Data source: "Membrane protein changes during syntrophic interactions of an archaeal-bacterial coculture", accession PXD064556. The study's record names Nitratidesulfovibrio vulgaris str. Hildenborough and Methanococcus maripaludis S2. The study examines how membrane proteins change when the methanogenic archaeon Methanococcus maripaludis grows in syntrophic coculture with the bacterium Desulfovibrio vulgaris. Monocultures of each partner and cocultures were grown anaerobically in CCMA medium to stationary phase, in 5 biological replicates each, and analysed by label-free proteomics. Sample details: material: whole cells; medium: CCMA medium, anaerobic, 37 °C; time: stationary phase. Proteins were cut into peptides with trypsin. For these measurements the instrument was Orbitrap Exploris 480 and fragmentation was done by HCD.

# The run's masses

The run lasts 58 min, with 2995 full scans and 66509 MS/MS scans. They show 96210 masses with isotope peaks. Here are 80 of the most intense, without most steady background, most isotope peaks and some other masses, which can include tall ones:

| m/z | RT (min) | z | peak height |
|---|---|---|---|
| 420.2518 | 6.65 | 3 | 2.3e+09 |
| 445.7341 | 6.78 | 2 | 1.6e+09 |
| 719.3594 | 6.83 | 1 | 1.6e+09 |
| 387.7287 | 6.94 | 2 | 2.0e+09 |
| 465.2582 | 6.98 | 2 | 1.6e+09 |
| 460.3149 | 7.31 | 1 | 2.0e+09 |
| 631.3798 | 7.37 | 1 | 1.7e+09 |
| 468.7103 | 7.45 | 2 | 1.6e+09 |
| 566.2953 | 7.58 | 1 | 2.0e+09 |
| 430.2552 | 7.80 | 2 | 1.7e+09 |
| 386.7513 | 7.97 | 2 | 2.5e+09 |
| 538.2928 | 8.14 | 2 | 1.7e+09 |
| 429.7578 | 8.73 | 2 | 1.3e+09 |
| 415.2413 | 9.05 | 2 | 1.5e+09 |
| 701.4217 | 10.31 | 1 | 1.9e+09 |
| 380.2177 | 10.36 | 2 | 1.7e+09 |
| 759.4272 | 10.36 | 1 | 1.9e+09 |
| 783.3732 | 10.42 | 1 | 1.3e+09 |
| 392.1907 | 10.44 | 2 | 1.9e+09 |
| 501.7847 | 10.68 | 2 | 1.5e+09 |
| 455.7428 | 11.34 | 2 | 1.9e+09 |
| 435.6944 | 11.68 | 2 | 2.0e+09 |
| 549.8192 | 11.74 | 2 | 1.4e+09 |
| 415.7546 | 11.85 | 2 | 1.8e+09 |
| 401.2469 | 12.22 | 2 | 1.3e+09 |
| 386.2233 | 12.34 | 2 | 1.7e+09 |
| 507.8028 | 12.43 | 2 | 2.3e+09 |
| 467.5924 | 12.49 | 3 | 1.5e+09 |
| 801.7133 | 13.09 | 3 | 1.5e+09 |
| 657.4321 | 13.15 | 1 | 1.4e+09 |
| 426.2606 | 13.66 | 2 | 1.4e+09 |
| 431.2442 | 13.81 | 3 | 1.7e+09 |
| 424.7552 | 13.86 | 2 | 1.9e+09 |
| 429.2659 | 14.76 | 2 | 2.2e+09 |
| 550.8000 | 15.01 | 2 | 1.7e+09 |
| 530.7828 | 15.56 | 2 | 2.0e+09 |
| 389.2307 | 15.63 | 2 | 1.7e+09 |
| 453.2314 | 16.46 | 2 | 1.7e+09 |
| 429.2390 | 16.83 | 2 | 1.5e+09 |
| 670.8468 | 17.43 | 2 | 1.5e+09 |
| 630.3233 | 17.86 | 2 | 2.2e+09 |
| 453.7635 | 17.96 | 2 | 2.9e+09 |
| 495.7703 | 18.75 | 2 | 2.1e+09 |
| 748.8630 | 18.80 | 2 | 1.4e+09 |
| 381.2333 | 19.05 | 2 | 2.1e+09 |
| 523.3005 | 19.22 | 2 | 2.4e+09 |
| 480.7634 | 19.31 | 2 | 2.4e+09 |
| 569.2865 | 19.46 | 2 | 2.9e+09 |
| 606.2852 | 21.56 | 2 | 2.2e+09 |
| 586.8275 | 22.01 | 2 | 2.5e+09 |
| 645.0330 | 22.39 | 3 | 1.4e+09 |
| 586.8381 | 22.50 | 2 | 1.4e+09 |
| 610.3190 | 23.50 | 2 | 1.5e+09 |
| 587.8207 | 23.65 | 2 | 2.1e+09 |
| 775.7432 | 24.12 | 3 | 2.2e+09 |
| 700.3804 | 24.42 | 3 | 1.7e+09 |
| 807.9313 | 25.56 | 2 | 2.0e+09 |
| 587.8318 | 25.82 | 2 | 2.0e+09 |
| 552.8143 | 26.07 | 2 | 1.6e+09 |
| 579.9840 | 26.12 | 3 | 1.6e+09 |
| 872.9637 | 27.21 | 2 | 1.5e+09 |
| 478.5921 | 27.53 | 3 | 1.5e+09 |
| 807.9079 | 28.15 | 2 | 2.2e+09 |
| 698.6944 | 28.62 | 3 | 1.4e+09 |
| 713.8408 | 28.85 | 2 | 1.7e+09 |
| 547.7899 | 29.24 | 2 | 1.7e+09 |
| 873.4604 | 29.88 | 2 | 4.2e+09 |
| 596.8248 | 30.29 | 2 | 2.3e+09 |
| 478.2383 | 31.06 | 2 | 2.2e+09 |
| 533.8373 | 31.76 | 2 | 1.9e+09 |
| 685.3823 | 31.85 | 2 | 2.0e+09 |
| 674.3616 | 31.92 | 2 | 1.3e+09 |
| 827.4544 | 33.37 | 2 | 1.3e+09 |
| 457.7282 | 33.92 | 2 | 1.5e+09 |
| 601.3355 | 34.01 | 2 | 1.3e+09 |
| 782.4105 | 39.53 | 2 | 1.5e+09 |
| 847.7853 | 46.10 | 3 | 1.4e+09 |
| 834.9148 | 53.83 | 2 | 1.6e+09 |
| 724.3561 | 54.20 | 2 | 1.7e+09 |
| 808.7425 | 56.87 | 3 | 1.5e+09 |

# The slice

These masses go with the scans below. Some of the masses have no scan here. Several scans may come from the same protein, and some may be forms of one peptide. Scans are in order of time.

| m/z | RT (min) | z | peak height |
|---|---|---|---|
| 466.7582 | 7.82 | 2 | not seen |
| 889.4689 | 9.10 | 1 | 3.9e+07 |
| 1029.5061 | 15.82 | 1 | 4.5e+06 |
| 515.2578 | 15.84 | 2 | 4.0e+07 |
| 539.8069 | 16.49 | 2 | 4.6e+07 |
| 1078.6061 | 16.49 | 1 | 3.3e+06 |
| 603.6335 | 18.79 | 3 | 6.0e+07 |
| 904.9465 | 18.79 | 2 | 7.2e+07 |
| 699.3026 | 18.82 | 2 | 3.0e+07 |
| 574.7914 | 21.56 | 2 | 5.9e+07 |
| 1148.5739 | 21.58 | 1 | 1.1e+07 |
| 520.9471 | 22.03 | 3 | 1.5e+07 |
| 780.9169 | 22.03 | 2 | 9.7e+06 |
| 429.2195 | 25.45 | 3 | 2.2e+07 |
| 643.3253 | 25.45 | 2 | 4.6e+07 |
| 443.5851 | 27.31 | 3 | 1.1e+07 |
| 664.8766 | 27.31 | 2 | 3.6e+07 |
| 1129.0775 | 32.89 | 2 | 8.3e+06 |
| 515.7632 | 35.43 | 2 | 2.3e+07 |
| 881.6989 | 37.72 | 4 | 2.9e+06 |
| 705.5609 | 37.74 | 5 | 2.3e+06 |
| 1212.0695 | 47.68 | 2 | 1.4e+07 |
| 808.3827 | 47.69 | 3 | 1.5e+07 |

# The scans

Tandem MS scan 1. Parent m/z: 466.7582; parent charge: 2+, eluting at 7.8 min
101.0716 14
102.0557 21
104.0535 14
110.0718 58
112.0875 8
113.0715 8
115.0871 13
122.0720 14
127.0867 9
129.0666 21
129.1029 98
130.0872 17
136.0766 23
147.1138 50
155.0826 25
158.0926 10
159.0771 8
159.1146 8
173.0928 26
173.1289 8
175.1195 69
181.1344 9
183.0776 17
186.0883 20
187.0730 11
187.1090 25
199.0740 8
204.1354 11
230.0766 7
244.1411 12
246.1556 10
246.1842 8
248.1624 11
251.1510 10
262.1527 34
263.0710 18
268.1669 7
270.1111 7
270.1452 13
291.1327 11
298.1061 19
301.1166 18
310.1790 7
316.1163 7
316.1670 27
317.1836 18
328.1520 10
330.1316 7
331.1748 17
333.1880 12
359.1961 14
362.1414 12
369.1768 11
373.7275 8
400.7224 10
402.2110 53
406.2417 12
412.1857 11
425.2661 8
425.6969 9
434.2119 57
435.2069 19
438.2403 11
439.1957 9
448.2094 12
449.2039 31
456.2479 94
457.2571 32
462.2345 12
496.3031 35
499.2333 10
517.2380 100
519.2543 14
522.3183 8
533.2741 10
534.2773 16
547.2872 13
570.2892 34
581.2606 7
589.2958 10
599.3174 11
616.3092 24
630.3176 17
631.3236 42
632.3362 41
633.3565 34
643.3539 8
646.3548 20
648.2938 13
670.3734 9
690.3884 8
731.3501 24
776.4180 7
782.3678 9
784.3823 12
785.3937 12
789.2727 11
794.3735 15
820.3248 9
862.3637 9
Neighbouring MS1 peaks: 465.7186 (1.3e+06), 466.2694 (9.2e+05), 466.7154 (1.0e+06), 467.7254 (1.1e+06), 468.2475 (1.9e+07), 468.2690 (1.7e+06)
Peak assignments: 175.1195 = y(1) +R, 425.2661 = y(3) +HI, 496.3031 = y(4) +A, 633.3565 = y(5) +H, 317.1836 = y(5)(2+), 373.7275 = y(6)(2+) +I, 187.0730 = b(2) +AD, 158.0926 = y(1)-17, 159.0771 = a(2), 110.0718 = imm(H), 112.0875 = imm(R-17)
Rank 1: ADIHAHIR
Match probability: 70%
From: Formate dehydrogenase, alpha subunit, selenocysteine-containing (fdnG-2, Q728X0, Nitratidesulfovibrio vulgaris), if the peptide is right

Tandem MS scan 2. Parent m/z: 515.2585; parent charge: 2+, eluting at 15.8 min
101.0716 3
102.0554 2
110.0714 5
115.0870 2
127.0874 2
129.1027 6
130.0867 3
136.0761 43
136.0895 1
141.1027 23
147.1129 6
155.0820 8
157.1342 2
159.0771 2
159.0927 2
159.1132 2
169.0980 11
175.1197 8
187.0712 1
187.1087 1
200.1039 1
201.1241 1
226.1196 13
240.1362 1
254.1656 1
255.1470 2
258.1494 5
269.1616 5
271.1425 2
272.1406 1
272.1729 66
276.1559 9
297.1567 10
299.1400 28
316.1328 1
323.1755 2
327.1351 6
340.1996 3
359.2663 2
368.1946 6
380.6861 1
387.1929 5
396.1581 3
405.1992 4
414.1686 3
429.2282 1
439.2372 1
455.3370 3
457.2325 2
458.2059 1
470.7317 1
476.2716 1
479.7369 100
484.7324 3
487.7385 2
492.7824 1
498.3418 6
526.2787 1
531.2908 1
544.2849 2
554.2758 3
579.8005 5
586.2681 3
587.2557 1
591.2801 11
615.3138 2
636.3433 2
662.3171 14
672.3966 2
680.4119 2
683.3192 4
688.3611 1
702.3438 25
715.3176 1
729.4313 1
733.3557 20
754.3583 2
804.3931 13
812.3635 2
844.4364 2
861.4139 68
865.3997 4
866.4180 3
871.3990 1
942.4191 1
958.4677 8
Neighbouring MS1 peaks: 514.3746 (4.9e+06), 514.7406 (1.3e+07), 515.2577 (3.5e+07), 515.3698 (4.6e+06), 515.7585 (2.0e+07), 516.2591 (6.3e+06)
Peak assignments: 147.1129 = y(1) +K, 276.1559 = y(2) +E, 405.1992 = y(3) +E, 591.2801 = y(4) +W, 662.3171 = y(5) +A, 733.3557 = y(6) +A, 804.3931 = y(7) +A, 861.4139 = y(8) +G, 958.4677 = y(9) +P, 479.7369 = y(9)(2+), 169.0980 = b(2) +AP, 226.1196 = b(3) +G, 297.1567 = b(4) +A, 368.1946 = b(5) +A, 754.3583 = b(8) +AWE, 129.1027 = y(1)-18, 130.0867 = y(1)-17, 258.1494 = y(2)-18, 387.1929 = y(3)-18, 470.7317 = y(9)-18(2+), 141.1027 = a(2), 269.1616 = a(4), 340.1996 = a(5), 127.0874 = int PG-28, 155.0820 = int PG, 200.1039 = int GAA, 271.1425 = int GAAA, 316.1328 = int WE, 458.2059 = int AAWE, 554.2758 = int PGAAAW, 102.0554 = imm(E), 159.0927 = imm(W)
Rank 1: APGAAAWEEK
Match probability: 99%
From: Formate dehydrogenase, alpha subunit, selenocysteine-containing (fdnG-2, Q728X0, Nitratidesulfovibrio vulgaris)

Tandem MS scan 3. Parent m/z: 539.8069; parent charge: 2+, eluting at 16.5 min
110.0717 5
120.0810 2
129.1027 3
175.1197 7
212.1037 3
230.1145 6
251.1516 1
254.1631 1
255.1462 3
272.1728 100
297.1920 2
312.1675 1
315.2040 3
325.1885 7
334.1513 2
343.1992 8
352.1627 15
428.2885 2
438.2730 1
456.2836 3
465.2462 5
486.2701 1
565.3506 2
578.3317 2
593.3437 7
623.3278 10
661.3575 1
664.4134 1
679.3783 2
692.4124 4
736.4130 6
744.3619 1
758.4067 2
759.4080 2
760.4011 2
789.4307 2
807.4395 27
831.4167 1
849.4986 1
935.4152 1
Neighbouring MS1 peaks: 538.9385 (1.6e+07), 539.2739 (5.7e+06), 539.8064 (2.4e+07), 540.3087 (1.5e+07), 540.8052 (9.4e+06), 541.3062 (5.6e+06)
Peak assignments: 175.1197 = y(1) +R, 272.1728 = y(2) +P, 486.2701 = y(4) +VD, 623.3278 = y(5) +H, 312.1675 = y(5)(2+), 736.4130 = y(6) +I, 849.4986 = y(7) +L, 230.1145 = b(3) +GAT, 343.1992 = b(4) +L, 456.2836 = b(5) +I, 593.3437 = b(6) +H, 692.4124 = b(7) +V, 807.4395 = b(8) +D, 254.1631 = y(2)-18, 255.1462 = y(2)-17, 212.1037 = b(3)-18, 325.1885 = b(4)-18, 438.2730 = b(5)-18, 789.4307 = b(8)-18, 315.2040 = a(4), 428.2885 = a(5), 565.3506 = a(6), 664.4134 = a(7), 251.1516 = int IH, 352.1627 = int HVD, 465.2462 = int IHVD, 110.0717 = imm(H)
Rank 1: GATLIHVDPR
Match probability: 99%
From: Formate dehydrogenase, alpha subunit, selenocysteine-containing (fdnG-2, Q728X0, Nitratidesulfovibrio vulgaris)

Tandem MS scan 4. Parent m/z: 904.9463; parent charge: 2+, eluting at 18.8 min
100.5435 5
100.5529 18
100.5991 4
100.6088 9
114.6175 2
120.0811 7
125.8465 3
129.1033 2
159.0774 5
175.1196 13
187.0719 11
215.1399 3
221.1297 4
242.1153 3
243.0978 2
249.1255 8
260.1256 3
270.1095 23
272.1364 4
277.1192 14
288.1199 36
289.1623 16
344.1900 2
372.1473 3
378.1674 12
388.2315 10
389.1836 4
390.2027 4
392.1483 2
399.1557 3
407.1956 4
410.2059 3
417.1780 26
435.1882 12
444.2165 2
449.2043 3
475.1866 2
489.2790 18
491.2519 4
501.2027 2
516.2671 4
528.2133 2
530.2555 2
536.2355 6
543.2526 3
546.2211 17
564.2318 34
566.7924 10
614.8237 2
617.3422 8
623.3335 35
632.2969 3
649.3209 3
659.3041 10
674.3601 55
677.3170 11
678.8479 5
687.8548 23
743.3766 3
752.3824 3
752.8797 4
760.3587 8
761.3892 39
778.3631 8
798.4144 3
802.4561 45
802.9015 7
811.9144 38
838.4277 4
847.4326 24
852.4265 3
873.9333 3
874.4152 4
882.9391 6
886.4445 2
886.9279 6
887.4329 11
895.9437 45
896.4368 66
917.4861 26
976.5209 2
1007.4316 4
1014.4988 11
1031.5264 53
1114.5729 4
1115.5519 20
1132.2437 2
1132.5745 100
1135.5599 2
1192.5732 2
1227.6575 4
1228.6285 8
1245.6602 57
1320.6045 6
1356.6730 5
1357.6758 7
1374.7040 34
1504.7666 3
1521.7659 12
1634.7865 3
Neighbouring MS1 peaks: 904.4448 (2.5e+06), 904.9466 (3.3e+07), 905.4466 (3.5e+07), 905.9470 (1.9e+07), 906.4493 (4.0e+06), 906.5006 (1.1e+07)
Peak assignments: 175.1196 = y(1) +R, 289.1623 = y(2) +N, 388.2315 = y(3) +V, 489.2790 = y(4) +T, 617.3422 = y(5) +Q, 674.3601 = y(6) +G, 802.4561 = y(7) +K, 917.4861 = y(8) +D, 1031.5264 = y(9) +N, 516.2671 = y(9)(2+), 1132.5745 = y(10) +T, 566.7924 = y(10)(2+), 1245.6602 = y(11) +L, 623.3335 = y(11)(2+), 1374.7040 = y(12) +E, 687.8548 = y(12)(2+), 1521.7659 = y(13) +F, 761.3892 = y(13)(2+), 811.9144 = y(14)(2+) +T, 847.4326 = y(15)(2+) +A, 187.0719 = b(2) +DA, 288.1199 = b(3) +T, 435.1882 = b(4) +F, 564.2318 = b(5) +E, 677.3170 = b(6) +L, 778.3631 = b(7) +T, 1007.4316 = b(9) +ND, 1320.6045 = b(12) +KGQ, 272.1364 = y(2)-17, 1014.4988 = y(9)-17, 1114.5729 = y(10)-18, 1115.5519 = y(10)-17, 1227.6575 = y(11)-18, 1228.6285 = y(11)-17, 614.8237 = y(11)-17(2+), 1357.6758 = y(12)-17, 678.8479 = y(12)-18(2+), 752.3824 = y(13)-18(2+), 752.8797 = y(13)-17(2+), 802.9015 = y(14)-18(2+), 838.4277 = y(15)-18(2+), 270.1095 = b(3)-18, 417.1780 = b(4)-18, 546.2211 = b(5)-18, 659.3041 = b(6)-18, 760.3587 = b(7)-18, 159.0774 = a(2), 260.1256 = a(3), 407.1956 = a(4), 536.2355 = a(5), 649.3209 = a(6), 895.9437 = prec-18(2+), 896.4368 = prec-17(2+), 215.1399 = int LT, 221.1297 = int TF-28, 249.1255 = int TF, 277.1192 = int FE, 378.1674 = int TFE, 390.2027 = int FEL, 449.2043 = int ATFE, 491.2519 = int TFEL, 120.0811 = imm(F)
Rank 1: DATFELTNDKGQTVNR
Match probability: 99%
From: Formate dehydrogenase, alpha subunit, selenocysteine-containing (fdnG-2, Q728X0, Nitratidesulfovibrio vulgaris)

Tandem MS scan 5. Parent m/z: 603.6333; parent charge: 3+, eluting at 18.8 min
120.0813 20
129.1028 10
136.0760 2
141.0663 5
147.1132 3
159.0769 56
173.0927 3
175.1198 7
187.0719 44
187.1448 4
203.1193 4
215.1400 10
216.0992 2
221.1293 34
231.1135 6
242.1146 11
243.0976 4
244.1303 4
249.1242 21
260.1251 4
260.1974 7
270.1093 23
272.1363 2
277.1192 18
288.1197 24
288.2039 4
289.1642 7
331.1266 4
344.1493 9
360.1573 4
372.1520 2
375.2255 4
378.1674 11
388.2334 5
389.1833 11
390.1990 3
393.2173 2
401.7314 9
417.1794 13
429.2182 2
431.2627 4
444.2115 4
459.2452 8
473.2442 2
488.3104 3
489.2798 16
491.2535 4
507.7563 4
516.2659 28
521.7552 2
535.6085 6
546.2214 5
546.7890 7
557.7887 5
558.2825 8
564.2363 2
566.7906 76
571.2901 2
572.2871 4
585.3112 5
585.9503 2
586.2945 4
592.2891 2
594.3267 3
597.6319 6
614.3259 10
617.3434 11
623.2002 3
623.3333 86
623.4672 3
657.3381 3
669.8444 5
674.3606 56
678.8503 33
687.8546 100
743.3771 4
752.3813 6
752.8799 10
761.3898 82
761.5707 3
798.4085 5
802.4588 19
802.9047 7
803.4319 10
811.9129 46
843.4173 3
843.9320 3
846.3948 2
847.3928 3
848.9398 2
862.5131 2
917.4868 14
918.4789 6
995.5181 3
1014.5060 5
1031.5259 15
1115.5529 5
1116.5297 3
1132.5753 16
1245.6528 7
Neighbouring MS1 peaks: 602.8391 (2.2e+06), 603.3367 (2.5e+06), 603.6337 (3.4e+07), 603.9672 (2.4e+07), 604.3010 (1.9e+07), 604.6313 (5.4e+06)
The same neutral mass as scan 4, in a different charge state and at about the same time. The peaks in common include that scan's y(9)(2+), y(10), y(10)(2+), y(11), y(11)(2+), y(12)(2+), y(13)(2+) and y(14)(2+).
Peak assignments: 175.1198 = y(1) +R, 289.1642 = y(2) +N, 388.2334 = y(3) +V, 489.2798 = y(4) +T, 617.3434 = y(5) +Q, 674.3606 = y(6) +G, 802.4588 = y(7) +K, 401.7314 = y(7)(2+), 917.4868 = y(8) +D, 459.2452 = y(8)(2+), 1031.5259 = y(9) +N, 516.2659 = y(9)(2+), 1132.5753 = y(10) +T, 566.7906 = y(10)(2+), 1245.6528 = y(11) +L, 623.3333 = y(11)(2+), 687.8546 = y(12)(2+) +E, 761.3898 = y(13)(2+) +F, 811.9129 = y(14)(2+) +T, 187.0719 = b(2) +DA, 288.1197 = b(3) +T, 564.2363 = b(5) +FE, 272.1363 = y(2)-17, 657.3381 = y(6)-17, 393.2173 = y(7)-17(2+), 1014.5060 = y(9)-17, 507.7563 = y(9)-17(2+), 1115.5529 = y(10)-17, 557.7887 = y(10)-18(2+), 558.2825 = y(10)-17(2+), 614.3259 = y(11)-18(2+), 678.8503 = y(12)-18(2+), 752.3813 = y(13)-18(2+), 752.8799 = y(13)-17(2+), 802.9047 = y(14)-18(2+), 270.1093 = b(3)-18, 417.1794 = b(4)-18, 546.2214 = b(5)-18, 159.0769 = a(2), 260.1251 = a(3), 597.6319 = prec-18(3+), 173.0927 = int AT, 187.1448 = int LT-28, 215.1400 = int LT, 216.0992 = int TN, 221.1293 = int TF-28, 231.1135 = int TF-18, 244.1303 = int DK, 249.1242 = int TF, 277.1192 = int FE, 331.1266 = int TND, 360.1573 = int TFE-18, 378.1674 = int TFE, 444.2115 = int LTND, 491.2535 = int TFEL, 120.0813 = imm(F)
Rank 1: DATFELTNDKGQTVNR
Match probability: 99%
From: Formate dehydrogenase, alpha subunit, selenocysteine-containing (fdnG-2, Q728X0, Nitratidesulfovibrio vulgaris)

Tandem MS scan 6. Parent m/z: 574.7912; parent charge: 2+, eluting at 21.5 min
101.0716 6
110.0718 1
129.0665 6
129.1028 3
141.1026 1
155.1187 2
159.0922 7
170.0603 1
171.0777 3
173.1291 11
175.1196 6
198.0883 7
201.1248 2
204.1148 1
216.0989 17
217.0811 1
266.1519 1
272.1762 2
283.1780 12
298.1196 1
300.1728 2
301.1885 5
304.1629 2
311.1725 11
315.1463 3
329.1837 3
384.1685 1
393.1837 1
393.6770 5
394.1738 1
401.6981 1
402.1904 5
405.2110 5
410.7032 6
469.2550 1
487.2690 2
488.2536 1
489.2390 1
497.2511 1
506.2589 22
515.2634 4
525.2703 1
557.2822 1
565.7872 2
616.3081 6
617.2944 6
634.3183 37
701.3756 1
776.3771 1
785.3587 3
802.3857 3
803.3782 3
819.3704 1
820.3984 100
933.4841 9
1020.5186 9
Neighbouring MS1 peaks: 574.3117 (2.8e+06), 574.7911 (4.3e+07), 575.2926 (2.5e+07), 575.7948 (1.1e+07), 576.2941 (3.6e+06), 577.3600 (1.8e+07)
Peak assignments: 175.1196 = y(1) +R, 304.1629 = y(2) +E, 405.2110 = y(3) +T, 506.2589 = y(4) +T, 634.3183 = y(5) +Q, 820.3984 = y(6) +W, 410.7032 = y(6)(2+), 933.4841 = y(7) +I, 1020.5186 = y(8) +S, 129.0665 = b(2) +GA, 216.0989 = b(3) +S, 329.1837 = b(4) +I, 515.2634 = b(5) +W, 488.2536 = y(4)-18, 616.3081 = y(5)-18, 617.2944 = y(5)-17, 802.3857 = y(6)-18, 803.3782 = y(6)-17, 401.6981 = y(6)-18(2+), 402.1904 = y(6)-17(2+), 198.0883 = b(3)-18, 311.1725 = b(4)-18, 497.2511 = b(5)-18, 101.0716 = a(2), 301.1885 = a(4), 487.2690 = a(5), 565.7872 = prec-18(2+), 173.1291 = int SI-28, 201.1248 = int SI, 272.1762 = int IW-28, 300.1728 = int IW, 315.1463 = int WQ, 159.0922 = imm(W)
Rank 1: GASIWQTTER
Match probability: 99%
From: Formate dehydrogenase, alpha subunit, selenocysteine-containing (fdnG-2, Q728X0, Nitratidesulfovibrio vulgaris)

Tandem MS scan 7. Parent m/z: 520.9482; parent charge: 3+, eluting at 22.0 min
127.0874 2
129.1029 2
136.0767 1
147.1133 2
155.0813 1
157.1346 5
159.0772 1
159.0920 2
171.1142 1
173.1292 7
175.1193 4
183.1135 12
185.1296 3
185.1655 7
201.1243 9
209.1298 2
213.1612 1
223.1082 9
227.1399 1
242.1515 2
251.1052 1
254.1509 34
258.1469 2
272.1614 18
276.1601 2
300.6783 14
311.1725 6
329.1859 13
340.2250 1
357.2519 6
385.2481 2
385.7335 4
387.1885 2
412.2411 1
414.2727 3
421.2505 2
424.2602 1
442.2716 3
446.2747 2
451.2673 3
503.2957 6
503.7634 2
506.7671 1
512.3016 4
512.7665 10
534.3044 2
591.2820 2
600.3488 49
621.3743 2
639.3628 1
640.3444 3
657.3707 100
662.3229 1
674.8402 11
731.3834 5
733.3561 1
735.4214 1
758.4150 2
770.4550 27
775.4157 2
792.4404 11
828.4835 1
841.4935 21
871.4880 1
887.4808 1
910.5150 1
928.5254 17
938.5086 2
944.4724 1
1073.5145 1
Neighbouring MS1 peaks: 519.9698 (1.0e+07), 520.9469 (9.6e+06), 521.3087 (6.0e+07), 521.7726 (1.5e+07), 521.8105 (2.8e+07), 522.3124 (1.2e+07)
Compared with scan 2, this peptide measures about 531.32 Da heavier. The peaks in common include scan 2's y(1), y(2), y(4), y(5) and y(6). Shifted by that mass: scan 2's b(4) to 828.4835 (b(8) here).
Peak assignments: 147.1133 = y(1) +K, 276.1601 = y(2) +E, 591.2820 = y(4) +WE, 662.3229 = y(5) +A, 733.3561 = y(6) +A, 674.8402 = y(12)(2+), 731.3834 = y(13)(2+) +L, 213.1612 = b(2) +VL, 828.4835 = b(8), 129.1029 = y(1)-18, 258.1469 = y(2)-18, 387.1885 = y(3)-18, 185.1655 = a(2), 136.0767 = imm(Y), 159.0920 = imm(W)
Rank 1: VLYRAPGAAAWEEK
Match probability: 90%
From: Formate dehydrogenase, alpha subunit, selenocysteine-containing (fdnG-2, Q728X0, Nitratidesulfovibrio vulgaris)
Probable co-eluting peptide: LSALGPGGLTR [z=2] - 175.1193 = y(1), 201.1243 = b(2), 272.1614 = b(3), 385.2481 = b(4), 442.2716 = b(5), 446.2747 = y(4), 503.2957 = y(5), 600.3488 = y(6), 657.3707 = y(7), 770.4550 = y(8), 841.4935 = y(9), 928.5254 = y(10)

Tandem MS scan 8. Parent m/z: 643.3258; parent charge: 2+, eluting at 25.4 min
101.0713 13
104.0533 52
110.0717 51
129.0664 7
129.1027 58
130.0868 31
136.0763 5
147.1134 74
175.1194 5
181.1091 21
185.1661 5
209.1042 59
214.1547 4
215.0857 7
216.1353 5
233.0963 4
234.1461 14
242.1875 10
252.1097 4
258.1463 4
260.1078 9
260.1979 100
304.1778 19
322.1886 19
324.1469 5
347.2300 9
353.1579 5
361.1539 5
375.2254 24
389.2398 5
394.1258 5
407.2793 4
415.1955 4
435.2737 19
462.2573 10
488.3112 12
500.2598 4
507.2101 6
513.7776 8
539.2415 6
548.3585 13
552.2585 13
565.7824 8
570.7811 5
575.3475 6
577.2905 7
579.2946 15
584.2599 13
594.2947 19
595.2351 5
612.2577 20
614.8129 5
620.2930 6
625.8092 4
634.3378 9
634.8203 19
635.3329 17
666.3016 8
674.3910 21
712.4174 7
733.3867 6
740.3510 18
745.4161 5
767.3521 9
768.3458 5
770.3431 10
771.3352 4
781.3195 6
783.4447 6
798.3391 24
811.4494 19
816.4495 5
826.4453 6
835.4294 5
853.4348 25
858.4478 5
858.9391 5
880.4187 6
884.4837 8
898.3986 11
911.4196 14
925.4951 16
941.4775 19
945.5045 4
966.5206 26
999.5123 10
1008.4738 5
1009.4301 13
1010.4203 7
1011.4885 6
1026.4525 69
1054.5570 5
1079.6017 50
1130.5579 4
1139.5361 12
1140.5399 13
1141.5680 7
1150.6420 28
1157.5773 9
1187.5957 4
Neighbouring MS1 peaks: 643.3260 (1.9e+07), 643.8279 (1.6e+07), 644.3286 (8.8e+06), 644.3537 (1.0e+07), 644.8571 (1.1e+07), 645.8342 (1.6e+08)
Peak assignments: 147.1134 = y(1) +K, 260.1979 = y(2) +L, 375.2254 = y(3) +D, 488.3112 = y(4) +I, 674.3910 = y(5) +W, 811.4494 = y(6) +H, 925.4951 = y(7) +N, 513.7776 = y(8)(2+) +T, 1157.5773 = y(9) +M, 579.2946 = y(9)(2+), 614.8129 = y(10)(2+) +A, 129.0664 = b(2) +GA, 260.1078 = b(3) +M, 361.1539 = b(4) +T, 612.2577 = b(6) +NH, 798.3391 = b(7) +W, 911.4196 = b(8) +I, 1026.4525 = b(9) +D, 1139.5361 = b(10) +L, 129.1027 = y(1)-18, 130.0868 = y(1)-17, 242.1875 = y(2)-18, 570.7811 = y(9)-17(2+), 595.2351 = b(6)-17, 781.3195 = b(7)-17, 1009.4301 = b(9)-17, 101.0713 = a(2), 584.2599 = a(6), 770.3431 = a(7), 215.0857 = int MT-18, 233.0963 = int MT, 252.1097 = int NH, 324.1469 = int HW, 353.1579 = int TNH, 539.2415 = int TNHW, 552.2585 = int HWID, 104.0533 = imm(M), 110.0717 = imm(H), 1140.5399 = b(10) isotope
Rank 1: GAMTNHWIDLK
Match probability: 90%
Also possible: GAMTNHWIDIK - 5%
Mass alone cannot separate the I and L versions.
From: Formate dehydrogenase, alpha subunit, selenocysteine-containing (fdnG-2, Q728X0, Nitratidesulfovibrio vulgaris)

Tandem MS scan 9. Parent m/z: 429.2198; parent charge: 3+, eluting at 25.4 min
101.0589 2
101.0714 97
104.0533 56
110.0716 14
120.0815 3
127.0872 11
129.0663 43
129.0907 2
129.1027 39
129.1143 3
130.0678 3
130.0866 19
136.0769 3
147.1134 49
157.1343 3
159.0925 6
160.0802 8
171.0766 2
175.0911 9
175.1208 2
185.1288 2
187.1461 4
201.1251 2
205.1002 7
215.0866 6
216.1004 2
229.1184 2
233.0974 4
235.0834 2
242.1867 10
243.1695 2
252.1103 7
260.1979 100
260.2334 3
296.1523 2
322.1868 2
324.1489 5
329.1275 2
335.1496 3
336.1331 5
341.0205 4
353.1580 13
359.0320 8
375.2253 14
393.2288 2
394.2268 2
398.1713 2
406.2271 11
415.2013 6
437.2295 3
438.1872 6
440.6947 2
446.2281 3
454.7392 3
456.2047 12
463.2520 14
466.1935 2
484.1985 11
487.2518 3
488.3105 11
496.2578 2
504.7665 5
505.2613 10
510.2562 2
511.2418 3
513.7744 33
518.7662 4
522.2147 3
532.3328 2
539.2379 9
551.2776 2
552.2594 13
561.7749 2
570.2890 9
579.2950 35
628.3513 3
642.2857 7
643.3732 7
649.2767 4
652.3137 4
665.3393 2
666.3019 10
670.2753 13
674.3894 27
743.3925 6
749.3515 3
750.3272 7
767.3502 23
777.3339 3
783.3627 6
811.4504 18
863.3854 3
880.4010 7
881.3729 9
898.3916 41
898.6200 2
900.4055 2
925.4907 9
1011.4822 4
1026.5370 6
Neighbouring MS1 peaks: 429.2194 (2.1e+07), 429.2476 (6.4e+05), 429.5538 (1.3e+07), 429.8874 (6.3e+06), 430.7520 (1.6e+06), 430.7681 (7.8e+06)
The same neutral mass as scan 8, at another charge and at about the same time. The peaks in common include scan 8's y(2), y(3), y(4), y(5), y(6), y(7), y(8)(2+) and y(9)(2+).
Peak assignments: 147.1134 = y(1) +K, 260.1979 = y(2) +L, 375.2253 = y(3) +D, 488.3105 = y(4) +I, 674.3894 = y(5) +W, 811.4504 = y(6) +H, 406.2271 = y(6)(2+), 925.4907 = y(7) +N, 463.2520 = y(7)(2+), 1026.5370 = y(8) +T, 513.7744 = y(8)(2+), 579.2950 = y(9)(2+) +M, 129.0663 = b(2) +GA, 129.1027 = y(1)-18, 130.0866 = y(1)-17, 242.1867 = y(2)-18, 243.1695 = y(2)-17, 454.7392 = y(7)-17(2+), 504.7665 = y(8)-18(2+), 505.2613 = y(8)-17(2+), 570.2890 = y(9)-18(2+), 101.0714 = a(2), 201.1251 = int ID-28, 205.1002 = int MT-28, 215.0866 = int MT-18, 216.1004 = int TN, 229.1184 = int ID, 233.0974 = int MT, 252.1103 = int NH, 296.1523 = int HW-28, 324.1489 = int HW, 335.1496 = int TNH-18, 353.1580 = int TNH, 415.2013 = int WID, 437.2295 = int HWI, 438.1872 = int NHW, 484.1985 = int MTNH, 539.2379 = int TNHW, 551.2776 = int NHWI, 552.2594 = int HWID, 104.0533 = imm(M), 110.0716 = imm(H), 159.0925 = imm(W)
Rank 1: GAMTNHWIDLK
Match probability: 90%
Also possible: GAMTNHWIDIK - 5%
Mass alone cannot separate the I and L versions.
From: Formate dehydrogenase, alpha subunit, selenocysteine-containing (fdnG-2, Q728X0, Nitratidesulfovibrio vulgaris)

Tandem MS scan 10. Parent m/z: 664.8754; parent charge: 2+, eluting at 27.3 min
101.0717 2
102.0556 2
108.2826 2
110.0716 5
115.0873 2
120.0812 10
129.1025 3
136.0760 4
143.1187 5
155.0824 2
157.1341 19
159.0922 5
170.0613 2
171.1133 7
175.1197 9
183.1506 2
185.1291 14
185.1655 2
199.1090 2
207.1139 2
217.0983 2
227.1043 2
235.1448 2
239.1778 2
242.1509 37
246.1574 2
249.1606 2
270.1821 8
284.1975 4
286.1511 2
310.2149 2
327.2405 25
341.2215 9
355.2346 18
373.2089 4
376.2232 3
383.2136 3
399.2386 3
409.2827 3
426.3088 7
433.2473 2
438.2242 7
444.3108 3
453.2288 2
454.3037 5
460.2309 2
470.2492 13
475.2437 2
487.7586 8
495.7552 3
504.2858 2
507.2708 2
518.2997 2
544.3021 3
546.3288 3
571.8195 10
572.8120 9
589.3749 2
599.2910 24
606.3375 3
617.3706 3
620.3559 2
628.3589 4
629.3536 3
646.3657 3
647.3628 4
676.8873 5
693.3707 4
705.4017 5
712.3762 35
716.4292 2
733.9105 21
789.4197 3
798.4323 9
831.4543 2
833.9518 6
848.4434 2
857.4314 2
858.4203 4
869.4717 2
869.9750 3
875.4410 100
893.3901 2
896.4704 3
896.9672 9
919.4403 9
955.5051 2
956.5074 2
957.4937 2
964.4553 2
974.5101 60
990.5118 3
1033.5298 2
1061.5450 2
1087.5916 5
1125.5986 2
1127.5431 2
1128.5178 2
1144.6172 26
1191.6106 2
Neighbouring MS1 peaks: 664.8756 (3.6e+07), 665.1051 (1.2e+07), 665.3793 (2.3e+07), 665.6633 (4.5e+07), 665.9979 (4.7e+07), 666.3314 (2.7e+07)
Peak assignments: 175.1197 = y(1) +R, 246.1574 = y(2) +A, 383.2136 = y(3) +H, 470.2492 = y(4) +S, 599.2910 = y(5) +E, 712.3762 = y(6) +I, 875.4410 = y(7) +Y, 438.2242 = y(7)(2+), 974.5101 = y(8) +V, 487.7586 = y(8)(2+), 1087.5916 = y(9) +L, 544.3021 = y(9)(2+), 1144.6172 = y(10) +G, 572.8120 = y(10)(2+), 629.3536 = y(11)(2+) +L, 185.1291 = b(2) +AL, 242.1509 = b(3) +G, 355.2346 = b(4) +L, 454.3037 = b(5) +V, 617.3706 = b(6) +Y, 857.4314 = y(7)-18, 858.4203 = y(7)-17, 956.5074 = y(8)-18, 157.1341 = a(2), 327.2405 = a(4), 426.3088 = a(5), 589.3749 = a(6), 143.1187 = int LG-28, 171.1133 = int LG, 270.1821 = int GLV, 284.1975 = int LGL, 433.2473 = int GLVY, 102.0556 = imm(E), 110.0716 = imm(H), 136.0760 = imm(Y)
Rank 1: ALGLVYIESHAR
Match probability: 99%
From: Formate dehydrogenase, alpha subunit, selenocysteine-containing (fdnG-2, Q728X0, Nitratidesulfovibrio vulgaris)
Probable co-eluting peptide: FSSPTFHSAAMDGIAVSAAK [z=3] - 376.2232 = y(4), 546.3288 = y(6), 716.4292 = y(8), 1191.6106 = y(13)

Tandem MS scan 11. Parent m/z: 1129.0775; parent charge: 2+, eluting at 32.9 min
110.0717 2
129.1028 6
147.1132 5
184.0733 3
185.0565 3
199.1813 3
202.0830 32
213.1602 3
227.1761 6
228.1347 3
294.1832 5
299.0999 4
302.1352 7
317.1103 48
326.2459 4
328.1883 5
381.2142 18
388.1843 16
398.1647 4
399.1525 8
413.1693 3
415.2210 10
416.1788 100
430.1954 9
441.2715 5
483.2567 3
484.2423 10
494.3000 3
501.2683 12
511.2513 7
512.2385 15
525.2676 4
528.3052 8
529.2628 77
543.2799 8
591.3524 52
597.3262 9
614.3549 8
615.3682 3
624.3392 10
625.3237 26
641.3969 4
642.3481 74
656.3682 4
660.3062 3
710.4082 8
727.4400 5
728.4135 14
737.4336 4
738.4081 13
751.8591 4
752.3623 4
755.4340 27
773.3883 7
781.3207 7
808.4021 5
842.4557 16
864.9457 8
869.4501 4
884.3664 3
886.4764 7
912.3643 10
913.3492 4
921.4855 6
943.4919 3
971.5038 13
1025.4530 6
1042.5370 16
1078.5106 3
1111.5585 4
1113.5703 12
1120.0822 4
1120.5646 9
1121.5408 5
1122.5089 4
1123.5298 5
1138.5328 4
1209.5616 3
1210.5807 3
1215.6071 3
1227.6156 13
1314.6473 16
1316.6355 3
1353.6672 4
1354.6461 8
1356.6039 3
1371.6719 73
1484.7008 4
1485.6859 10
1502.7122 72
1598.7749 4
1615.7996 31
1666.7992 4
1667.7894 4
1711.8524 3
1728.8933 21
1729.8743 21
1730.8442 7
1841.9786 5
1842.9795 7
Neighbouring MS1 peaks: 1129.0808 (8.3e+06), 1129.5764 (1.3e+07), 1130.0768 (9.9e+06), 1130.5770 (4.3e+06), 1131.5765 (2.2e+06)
Peak assignments: 147.1132 = y(1) +K, 294.1832 = y(2) +F, 381.2142 = y(3) +S, 494.3000 = y(4) +I, 591.3524 = y(5) +P, 728.4135 = y(6) +H, 842.4557 = y(7) +N, 971.5038 = y(8) +E, 1042.5370 = y(9) +A, 1113.5703 = y(10) +A, 1227.6156 = y(11) +N, 1314.6473 = y(12) +S, 1371.6719 = y(13) +G, 1502.7122 = y(14) +M, 751.8591 = y(14)(2+), 1615.7996 = y(15) +I, 808.4021 = y(15)(2+), 1728.8933 = y(16) +L, 864.9457 = y(16)(2+), 1841.9786 = y(17) +I, 921.4855 = y(17)(2+), 202.0830 = b(2) +NS, 317.1103 = b(3) +D, 416.1788 = b(4) +V, 529.2628 = b(5) +I, 642.3481 = b(6) +L, 755.4340 = b(7) +I, 886.4764 = b(8) +M, 943.4919 = b(9) +G, 1215.6071 = b(12) +SNA, 1666.7992 = b(16), 129.1028 = y(1)-18, 710.4082 = y(6)-18, 1210.5807 = y(11)-17, 1353.6672 = y(13)-18, 1354.6461 = y(13)-17, 1484.7008 = y(14)-18, 1485.6859 = y(14)-17, 1598.7749 = y(15)-17, 1711.8524 = y(16)-17, 184.0733 = b(2)-18, 185.0565 = b(2)-17, 299.0999 = b(3)-18, 398.1647 = b(4)-18, 399.1525 = b(4)-17, 511.2513 = b(5)-18, 512.2385 = b(5)-17, 624.3392 = b(6)-18, 625.3237 = b(6)-17, 738.4081 = b(7)-17, 869.4501 = b(8)-17, 388.1843 = a(4), 501.2683 = a(5), 614.3549 = a(6), 727.4400 = a(7), 1120.5646 = prec-17(2+), 199.1813 = int IL-28, 213.1602 = int VI, 227.1761 = int IL, 302.1352 = int SDV, 326.2459 = int VIL, 328.1883 = int DVI, 415.2210 = int SDVI, 441.2715 = int DVIL, 110.0717 = imm(H), 752.3623 = y(14)(2+) isotope, 1667.7894 = b(16) isotope, 1842.9795 = y(17) isotope
Rank 1: NSDVILIMGSNAAENHPISFK
Match probability: 99%
From: Formate dehydrogenase, alpha subunit, selenocysteine-containing (fdnG-2, Q728X0, Nitratidesulfovibrio vulgaris)

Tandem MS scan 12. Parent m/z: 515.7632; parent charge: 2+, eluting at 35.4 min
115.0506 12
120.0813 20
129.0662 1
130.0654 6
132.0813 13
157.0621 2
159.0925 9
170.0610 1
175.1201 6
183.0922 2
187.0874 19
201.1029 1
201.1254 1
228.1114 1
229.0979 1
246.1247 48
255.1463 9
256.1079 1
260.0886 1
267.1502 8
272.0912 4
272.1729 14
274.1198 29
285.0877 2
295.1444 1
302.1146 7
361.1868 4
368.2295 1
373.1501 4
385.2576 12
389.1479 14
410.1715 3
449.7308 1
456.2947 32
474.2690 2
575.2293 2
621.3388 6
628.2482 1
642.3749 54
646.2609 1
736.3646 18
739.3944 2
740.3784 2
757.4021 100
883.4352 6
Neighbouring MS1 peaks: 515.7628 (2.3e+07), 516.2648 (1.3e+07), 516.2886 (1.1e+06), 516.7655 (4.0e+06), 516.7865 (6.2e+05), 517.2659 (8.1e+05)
Peak assignments: 175.1201 = y(1) +R, 272.1729 = y(2) +P, 385.2576 = y(3) +L, 456.2947 = y(4) +A, 642.3749 = y(5) +W, 757.4021 = y(6) +D, 274.1198 = b(2) +SW, 389.1479 = b(3) +D, 575.2293 = b(4) +W, 646.2609 = b(5) +A, 255.1463 = y(2)-17, 368.2295 = y(3)-17, 739.3944 = y(6)-18, 740.3784 = y(6)-17, 256.1079 = b(2)-18, 628.2482 = b(5)-18, 246.1247 = a(2), 302.1146 = int WD, 373.1501 = int DWA, 159.0925 = imm(W)
Rank 1: SWDWALPR
Match probability: 99%
From: Formate dehydrogenase, alpha subunit, selenocysteine-containing (fdnG-2, Q728X0, Nitratidesulfovibrio vulgaris)
Probable co-eluting peptide: FFDFIGER [z=2] - 295.1444 = b(2), 361.1868 = y(3), 410.1715 = b(3), 474.2690 = y(4), 621.3388 = y(5), 736.3646 = y(6), 883.4352 = y(7)

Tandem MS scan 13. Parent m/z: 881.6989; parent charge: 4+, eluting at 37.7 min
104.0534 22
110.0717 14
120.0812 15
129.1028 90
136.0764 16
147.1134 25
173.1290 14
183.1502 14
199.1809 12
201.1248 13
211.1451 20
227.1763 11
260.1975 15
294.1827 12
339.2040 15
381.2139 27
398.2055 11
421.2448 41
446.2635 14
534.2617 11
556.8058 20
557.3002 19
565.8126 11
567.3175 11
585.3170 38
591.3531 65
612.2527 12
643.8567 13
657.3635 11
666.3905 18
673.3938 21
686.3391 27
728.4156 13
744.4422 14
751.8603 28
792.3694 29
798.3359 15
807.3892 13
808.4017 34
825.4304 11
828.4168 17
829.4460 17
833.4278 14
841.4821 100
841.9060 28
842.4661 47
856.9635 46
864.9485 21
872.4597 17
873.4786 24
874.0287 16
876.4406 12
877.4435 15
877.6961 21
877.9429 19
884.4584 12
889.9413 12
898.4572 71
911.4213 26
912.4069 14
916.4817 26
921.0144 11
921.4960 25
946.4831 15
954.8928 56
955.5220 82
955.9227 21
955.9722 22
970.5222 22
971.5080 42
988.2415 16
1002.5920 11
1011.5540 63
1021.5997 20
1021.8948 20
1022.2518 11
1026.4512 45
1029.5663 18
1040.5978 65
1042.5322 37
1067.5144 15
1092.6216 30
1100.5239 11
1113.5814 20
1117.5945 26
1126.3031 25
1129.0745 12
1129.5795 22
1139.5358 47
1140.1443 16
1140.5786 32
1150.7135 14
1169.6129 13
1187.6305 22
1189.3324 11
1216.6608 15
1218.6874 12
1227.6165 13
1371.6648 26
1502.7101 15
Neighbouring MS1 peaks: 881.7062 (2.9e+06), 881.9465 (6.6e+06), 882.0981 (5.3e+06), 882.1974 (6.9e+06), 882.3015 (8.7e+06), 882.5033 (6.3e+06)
Against scan 11, the neutral mass is about 1266.63 Da heavier. Shared peaks include that scan's y(10), y(11), y(13), y(14), y(14)(2+), y(15)(2+), y(16)(2+) and y(17)(2+).
Peak assignments: 147.1134 = y(1) +K, 294.1827 = y(2) +F, 381.2139 = y(3) +S, 591.3531 = y(5) +PI, 728.4156 = y(6) +H, 842.4661 = y(7) +N, 971.5080 = y(8) +E, 1042.5322 = y(9) +A, 1113.5814 = y(10) +A, 1227.6165 = y(11) +N, 1371.6648 = y(13) +GS, 686.3391 = y(13)(2+), 1502.7101 = y(14) +M, 751.8603 = y(14)(2+), 808.4017 = y(15)(2+) +I, 864.9485 = y(16)(2+) +L, 921.4960 = y(17)(2+) +I, 1129.0745 = y(21)(2+), 612.2527 = b(6), 798.3359 = b(7) +W, 911.4213 = b(8) +I, 1026.4512 = b(9) +D, 1139.5358 = b(10) +L, 792.3694 = b(14)(2+), 841.9060 = b(15)(2+) +V, 898.4572 = b(16)(2+) +I, 129.1028 = y(1)-18, 825.4304 = y(7)-17, 889.9413 = b(16)-17(2+), 946.4831 = b(17)-17(2+), 1140.5786 = b(21)-17(2+), 877.4435 = prec-17(4+), 104.0534 = imm(M), 110.0717 = imm(H), 120.0812 = imm(F), 877.6961 = prec-17(4+) isotope, 877.9429 = prec-17(4+) 2nd isotope, 1129.5795 = y(21)(2+) isotope
Rank 1: GAMTNHWIDLKNSDVILIMGSNAAENHPISFK
Match probability: 99%
From: Formate dehydrogenase, alpha subunit, selenocysteine-containing (fdnG-2, Q728X0, Nitratidesulfovibrio vulgaris)

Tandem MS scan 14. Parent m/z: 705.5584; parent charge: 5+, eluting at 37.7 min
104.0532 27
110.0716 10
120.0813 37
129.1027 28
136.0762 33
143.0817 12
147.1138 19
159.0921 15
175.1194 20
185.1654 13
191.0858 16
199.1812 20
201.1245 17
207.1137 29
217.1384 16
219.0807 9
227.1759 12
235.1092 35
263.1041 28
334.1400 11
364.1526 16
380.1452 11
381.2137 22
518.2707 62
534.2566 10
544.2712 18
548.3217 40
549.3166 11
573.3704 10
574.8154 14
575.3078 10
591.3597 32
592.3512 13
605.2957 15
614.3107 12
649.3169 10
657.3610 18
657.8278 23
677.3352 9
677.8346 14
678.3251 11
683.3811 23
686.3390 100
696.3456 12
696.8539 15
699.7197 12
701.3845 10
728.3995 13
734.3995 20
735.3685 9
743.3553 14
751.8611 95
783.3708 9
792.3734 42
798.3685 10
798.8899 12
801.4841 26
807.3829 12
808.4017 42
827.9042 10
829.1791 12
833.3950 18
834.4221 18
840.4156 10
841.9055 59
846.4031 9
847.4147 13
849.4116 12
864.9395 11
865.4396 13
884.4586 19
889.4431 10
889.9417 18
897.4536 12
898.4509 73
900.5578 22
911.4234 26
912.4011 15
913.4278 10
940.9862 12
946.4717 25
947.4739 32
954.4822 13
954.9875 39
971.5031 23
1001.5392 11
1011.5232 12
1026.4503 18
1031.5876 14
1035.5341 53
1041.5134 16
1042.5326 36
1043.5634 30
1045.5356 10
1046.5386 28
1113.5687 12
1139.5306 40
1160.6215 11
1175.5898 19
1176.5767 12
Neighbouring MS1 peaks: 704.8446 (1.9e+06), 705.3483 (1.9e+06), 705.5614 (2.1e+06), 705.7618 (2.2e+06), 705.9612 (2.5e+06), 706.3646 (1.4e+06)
The same neutral mass as scan 13, in a different charge state and at about the same time. The peaks in common include scan 13's y(6), y(8), y(9), y(10), y(13)(2+), y(14)(2+), y(15)(2+) and y(16)(2+).
Peak assignments: 147.1138 = y(1) +K, 381.2137 = y(3) +SF, 591.3597 = y(5) +PI, 728.3995 = y(6) +H, 971.5031 = y(8) +EN, 1042.5326 = y(9) +A, 1113.5687 = y(10) +A, 614.3107 = y(11)(2+) +N, 657.8278 = y(12)(2+) +S, 686.3390 = y(13)(2+) +G, 751.8611 = y(14)(2+) +M, 808.4017 = y(15)(2+) +I, 864.9395 = y(16)(2+) +L, 911.4234 = b(8), 1026.4503 = b(9) +D, 1139.5306 = b(10) +L, 792.3734 = b(14)(2+), 841.9055 = b(15)(2+) +V, 898.4509 = b(16)(2+) +I, 954.9875 = b(17)(2+) +L, 1011.5232 = b(18)(2+) +I, 129.1027 = y(1)-18, 954.4822 = y(8)-17, 605.2957 = y(11)-18(2+), 649.3169 = y(12)-17(2+), 677.3352 = y(13)-18(2+), 677.8346 = y(13)-17(2+), 743.3553 = y(14)-17(2+), 783.3708 = b(14)-18(2+), 833.3950 = b(15)-17(2+), 889.4431 = b(16)-18(2+), 889.9417 = b(16)-17(2+), 946.4717 = b(17)-17(2+), 143.0817 = int AA, 199.1812 = int IL-28, 201.1245 = int IS, 207.1137 = int SF-28, 227.1759 = int IL, 235.1092 = int SF, 104.0532 = imm(M), 110.0716 = imm(H), 120.0813 = imm(F), 159.0921 = imm(W), 865.4396 = y(16)(2+) isotope
Rank 1: GAMTNHWIDLKNSDVILIMGSNAAENHPISFK
Match probability: 99%
From: Formate dehydrogenase, alpha subunit, selenocysteine-containing (fdnG-2, Q728X0, Nitratidesulfovibrio vulgaris)

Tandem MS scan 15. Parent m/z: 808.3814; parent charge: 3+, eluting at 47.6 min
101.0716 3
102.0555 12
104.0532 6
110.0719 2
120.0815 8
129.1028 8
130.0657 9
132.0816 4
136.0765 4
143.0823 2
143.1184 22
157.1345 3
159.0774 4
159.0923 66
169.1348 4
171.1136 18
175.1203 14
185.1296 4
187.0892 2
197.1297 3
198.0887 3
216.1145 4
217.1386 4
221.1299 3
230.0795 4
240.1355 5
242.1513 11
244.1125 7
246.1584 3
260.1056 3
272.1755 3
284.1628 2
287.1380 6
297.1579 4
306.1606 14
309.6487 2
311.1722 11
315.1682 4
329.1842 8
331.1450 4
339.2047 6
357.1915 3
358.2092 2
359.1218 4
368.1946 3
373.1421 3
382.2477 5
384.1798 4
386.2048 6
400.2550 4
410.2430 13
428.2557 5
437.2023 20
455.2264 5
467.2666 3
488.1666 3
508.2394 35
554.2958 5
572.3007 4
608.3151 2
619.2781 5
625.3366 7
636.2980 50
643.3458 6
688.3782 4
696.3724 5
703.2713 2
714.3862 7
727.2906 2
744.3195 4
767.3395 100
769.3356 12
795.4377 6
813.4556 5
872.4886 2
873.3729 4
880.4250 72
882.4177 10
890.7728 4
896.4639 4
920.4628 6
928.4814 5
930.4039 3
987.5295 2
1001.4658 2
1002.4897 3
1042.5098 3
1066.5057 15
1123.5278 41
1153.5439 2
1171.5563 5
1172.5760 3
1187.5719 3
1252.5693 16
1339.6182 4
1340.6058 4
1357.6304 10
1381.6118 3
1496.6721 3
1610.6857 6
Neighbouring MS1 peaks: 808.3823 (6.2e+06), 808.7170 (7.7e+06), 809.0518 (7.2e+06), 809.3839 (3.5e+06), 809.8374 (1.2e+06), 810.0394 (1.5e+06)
Peak assignments: 175.1203 = y(1) +R, 306.1606 = y(2) +M, 437.2023 = y(3) +M, 508.2394 = y(4) +A, 636.2980 = y(5) +Q, 767.3395 = y(6) +M, 880.4250 = y(7) +L, 1066.5057 = y(8) +W, 1123.5278 = y(9) +G, 1252.5693 = y(10) +E, 1381.6118 = y(11) +E, 1610.6857 = y(13) +DN, 171.1136 = b(2) +GI, 242.1513 = b(3) +A, 329.1842 = b(4) +S, 428.2557 = b(5) +V, 643.3458 = b(8) +GSA, 714.3862 = b(9) +A, 813.4556 = b(10) +V, 928.4814 = b(11) +D, 1171.5563 = b(13) +NE, 1357.6304 = b(15) +EG, 619.2781 = y(5)-17, 311.1722 = b(4)-18, 410.2430 = b(5)-18, 467.2666 = b(6)-18, 554.2958 = b(7)-18, 625.3366 = b(8)-18, 696.3724 = b(9)-18, 795.4377 = b(10)-18, 1153.5439 = b(13)-18, 1339.6182 = b(15)-18, 1340.6058 = b(15)-17, 143.1184 = a(2), 400.2550 = a(5), 143.0823 = int AA, 157.1345 = int IA-28, 159.0774 = int AS, 185.1296 = int IA, 230.0795 = int DN, 260.1056 = int MQ, 287.1380 = int GSAA, 315.1682 = int ASVG, 331.1450 = int MQA, 357.1915 = int GWL, 359.1218 = int DNE, 488.1666 = int DNEE, 101.0716 = imm(Q), 102.0555 = imm(E), 104.0532 = imm(M), 159.0923 = imm(W)
Rank 1: GIASVGSAAVDNEEGWLMQAMMR
Match probability: 99%
From: Formate dehydrogenase, alpha subunit, selenocysteine-containing (fdnG-2, Q728X0, Nitratidesulfovibrio vulgaris)

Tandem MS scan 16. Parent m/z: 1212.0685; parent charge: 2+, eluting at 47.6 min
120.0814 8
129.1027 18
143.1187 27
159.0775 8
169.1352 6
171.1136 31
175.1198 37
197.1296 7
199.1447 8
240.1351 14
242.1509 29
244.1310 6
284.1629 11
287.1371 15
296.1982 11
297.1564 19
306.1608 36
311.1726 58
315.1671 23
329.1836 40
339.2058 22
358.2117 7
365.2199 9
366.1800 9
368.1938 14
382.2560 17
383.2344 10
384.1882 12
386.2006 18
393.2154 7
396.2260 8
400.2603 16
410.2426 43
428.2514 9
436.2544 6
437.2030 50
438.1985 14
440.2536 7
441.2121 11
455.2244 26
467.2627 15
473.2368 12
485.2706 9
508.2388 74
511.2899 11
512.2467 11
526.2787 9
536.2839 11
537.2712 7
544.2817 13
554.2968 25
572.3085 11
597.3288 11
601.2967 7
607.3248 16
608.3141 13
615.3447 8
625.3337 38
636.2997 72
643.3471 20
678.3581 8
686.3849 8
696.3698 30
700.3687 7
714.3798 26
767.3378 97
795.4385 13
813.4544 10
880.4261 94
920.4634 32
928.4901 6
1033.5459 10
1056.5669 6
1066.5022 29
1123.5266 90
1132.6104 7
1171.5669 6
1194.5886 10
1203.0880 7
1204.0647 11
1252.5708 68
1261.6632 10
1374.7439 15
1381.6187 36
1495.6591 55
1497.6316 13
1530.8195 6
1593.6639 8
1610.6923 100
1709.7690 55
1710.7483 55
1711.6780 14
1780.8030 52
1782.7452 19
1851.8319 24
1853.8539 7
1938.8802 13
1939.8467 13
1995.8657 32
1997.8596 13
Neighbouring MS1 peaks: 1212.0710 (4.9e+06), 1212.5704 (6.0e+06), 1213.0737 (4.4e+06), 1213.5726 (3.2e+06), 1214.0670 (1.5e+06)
The same neutral mass as scan 15, in a different charge state and at about the same time. Recurring here: that scan's y(5), y(6), y(7), y(8), y(9), y(10), y(11) and y(13).
Peak assignments: 175.1198 = y(1) +R, 306.1608 = y(2) +M, 437.2030 = y(3) +M, 508.2388 = y(4) +A, 636.2997 = y(5) +Q, 767.3378 = y(6) +M, 880.4261 = y(7) +L, 1066.5022 = y(8) +W, 1123.5266 = y(9) +G, 1252.5708 = y(10) +E, 1381.6187 = y(11) +E, 1495.6591 = y(12) +N, 1610.6923 = y(13) +D, 1709.7690 = y(14) +V, 1780.8030 = y(15) +A, 1851.8319 = y(16) +A, 1938.8802 = y(17) +S, 1995.8657 = y(18) +G, 171.1136 = b(2) +GI, 242.1509 = b(3) +A, 329.1836 = b(4) +S, 428.2514 = b(5) +V, 485.2706 = b(6) +G, 572.3085 = b(7) +S, 643.3471 = b(8) +A, 714.3798 = b(9) +A, 813.4544 = b(10) +V, 928.4901 = b(11) +D, 1171.5669 = b(13) +NE, 1593.6639 = y(13)-17, 311.1726 = b(4)-18, 410.2426 = b(5)-18, 467.2627 = b(6)-18, 554.2968 = b(7)-18, 625.3337 = b(8)-18, 696.3698 = b(9)-18, 795.4385 = b(10)-18, 143.1187 = a(2), 400.2603 = a(5), 686.3849 = a(9), 159.0775 = int AS, 244.1310 = int SVG, 287.1371 = int GSAA, 315.1671 = int ASVG
Rank 1: GIASVGSAAVDNEEGWLMQAMMR
Match probability: 99%
From: Formate dehydrogenase, alpha subunit, selenocysteine-containing (fdnG-2, Q728X0, Nitratidesulfovibrio vulgaris)

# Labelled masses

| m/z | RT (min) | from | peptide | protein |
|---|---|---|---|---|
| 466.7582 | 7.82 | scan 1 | ADIHAHIR (uncertain) | fdnG-2, if the peptide is right |
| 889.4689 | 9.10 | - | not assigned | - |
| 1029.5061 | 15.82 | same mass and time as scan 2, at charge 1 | APGAAAWEEK | fdnG-2 |
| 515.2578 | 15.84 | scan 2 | APGAAAWEEK | fdnG-2 |
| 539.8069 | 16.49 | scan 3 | GATLIHVDPR | fdnG-2 |
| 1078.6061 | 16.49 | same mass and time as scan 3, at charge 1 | GATLIHVDPR | fdnG-2 |
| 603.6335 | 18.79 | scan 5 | DATFELTNDKGQTVNR | fdnG-2 |
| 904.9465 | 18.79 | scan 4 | DATFELTNDKGQTVNR | fdnG-2 |
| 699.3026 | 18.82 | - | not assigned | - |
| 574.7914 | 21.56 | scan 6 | GASIWQTTER | fdnG-2 |
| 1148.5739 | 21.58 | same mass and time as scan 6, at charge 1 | GASIWQTTER | fdnG-2 |
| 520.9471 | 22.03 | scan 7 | VLYRAPGAAAWEEK | fdnG-2 |
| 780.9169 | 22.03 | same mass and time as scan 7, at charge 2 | VLYRAPGAAAWEEK | fdnG-2 |
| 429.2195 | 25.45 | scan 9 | GAMTNHWIDLK | fdnG-2 |
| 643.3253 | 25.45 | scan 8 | GAMTNHWIDLK | fdnG-2 |
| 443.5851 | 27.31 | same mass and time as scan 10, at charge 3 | ALGLVYIESHAR | fdnG-2 |
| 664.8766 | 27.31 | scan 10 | ALGLVYIESHAR | fdnG-2 |
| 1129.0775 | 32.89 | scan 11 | NSDVILIMGSNAAENHPISFK | fdnG-2 |
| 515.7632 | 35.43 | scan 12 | SWDWALPR | fdnG-2 |
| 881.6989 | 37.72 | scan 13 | GAMTNHWIDLKNSDVILIMGSNAAENHPISFK | fdnG-2 |
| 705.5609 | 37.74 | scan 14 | GAMTNHWIDLKNSDVILIMGSNAAENHPISFK | fdnG-2 |
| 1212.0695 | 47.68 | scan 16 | GIASVGSAAVDNEEGWLMQAMMR | fdnG-2 |
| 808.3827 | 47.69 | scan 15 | GIASVGSAAVDNEEGWLMQAMMR | fdnG-2 |

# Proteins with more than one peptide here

- Scans 2, 3, 4, 5, 6, 7, 8, 9, 10, 11, 12, 13, 14, 15 and 16: 11 peptides of Formate dehydrogenase, alpha subunit, selenocysteine-containing (fdnG-2, Q728X0, Nitratidesulfovibrio vulgaris). These scans cover residues 90-99, 106-127, 137-152, 155-189, 206-237 and 246-255 of its 1003 residues. Scan 1 may belong here too.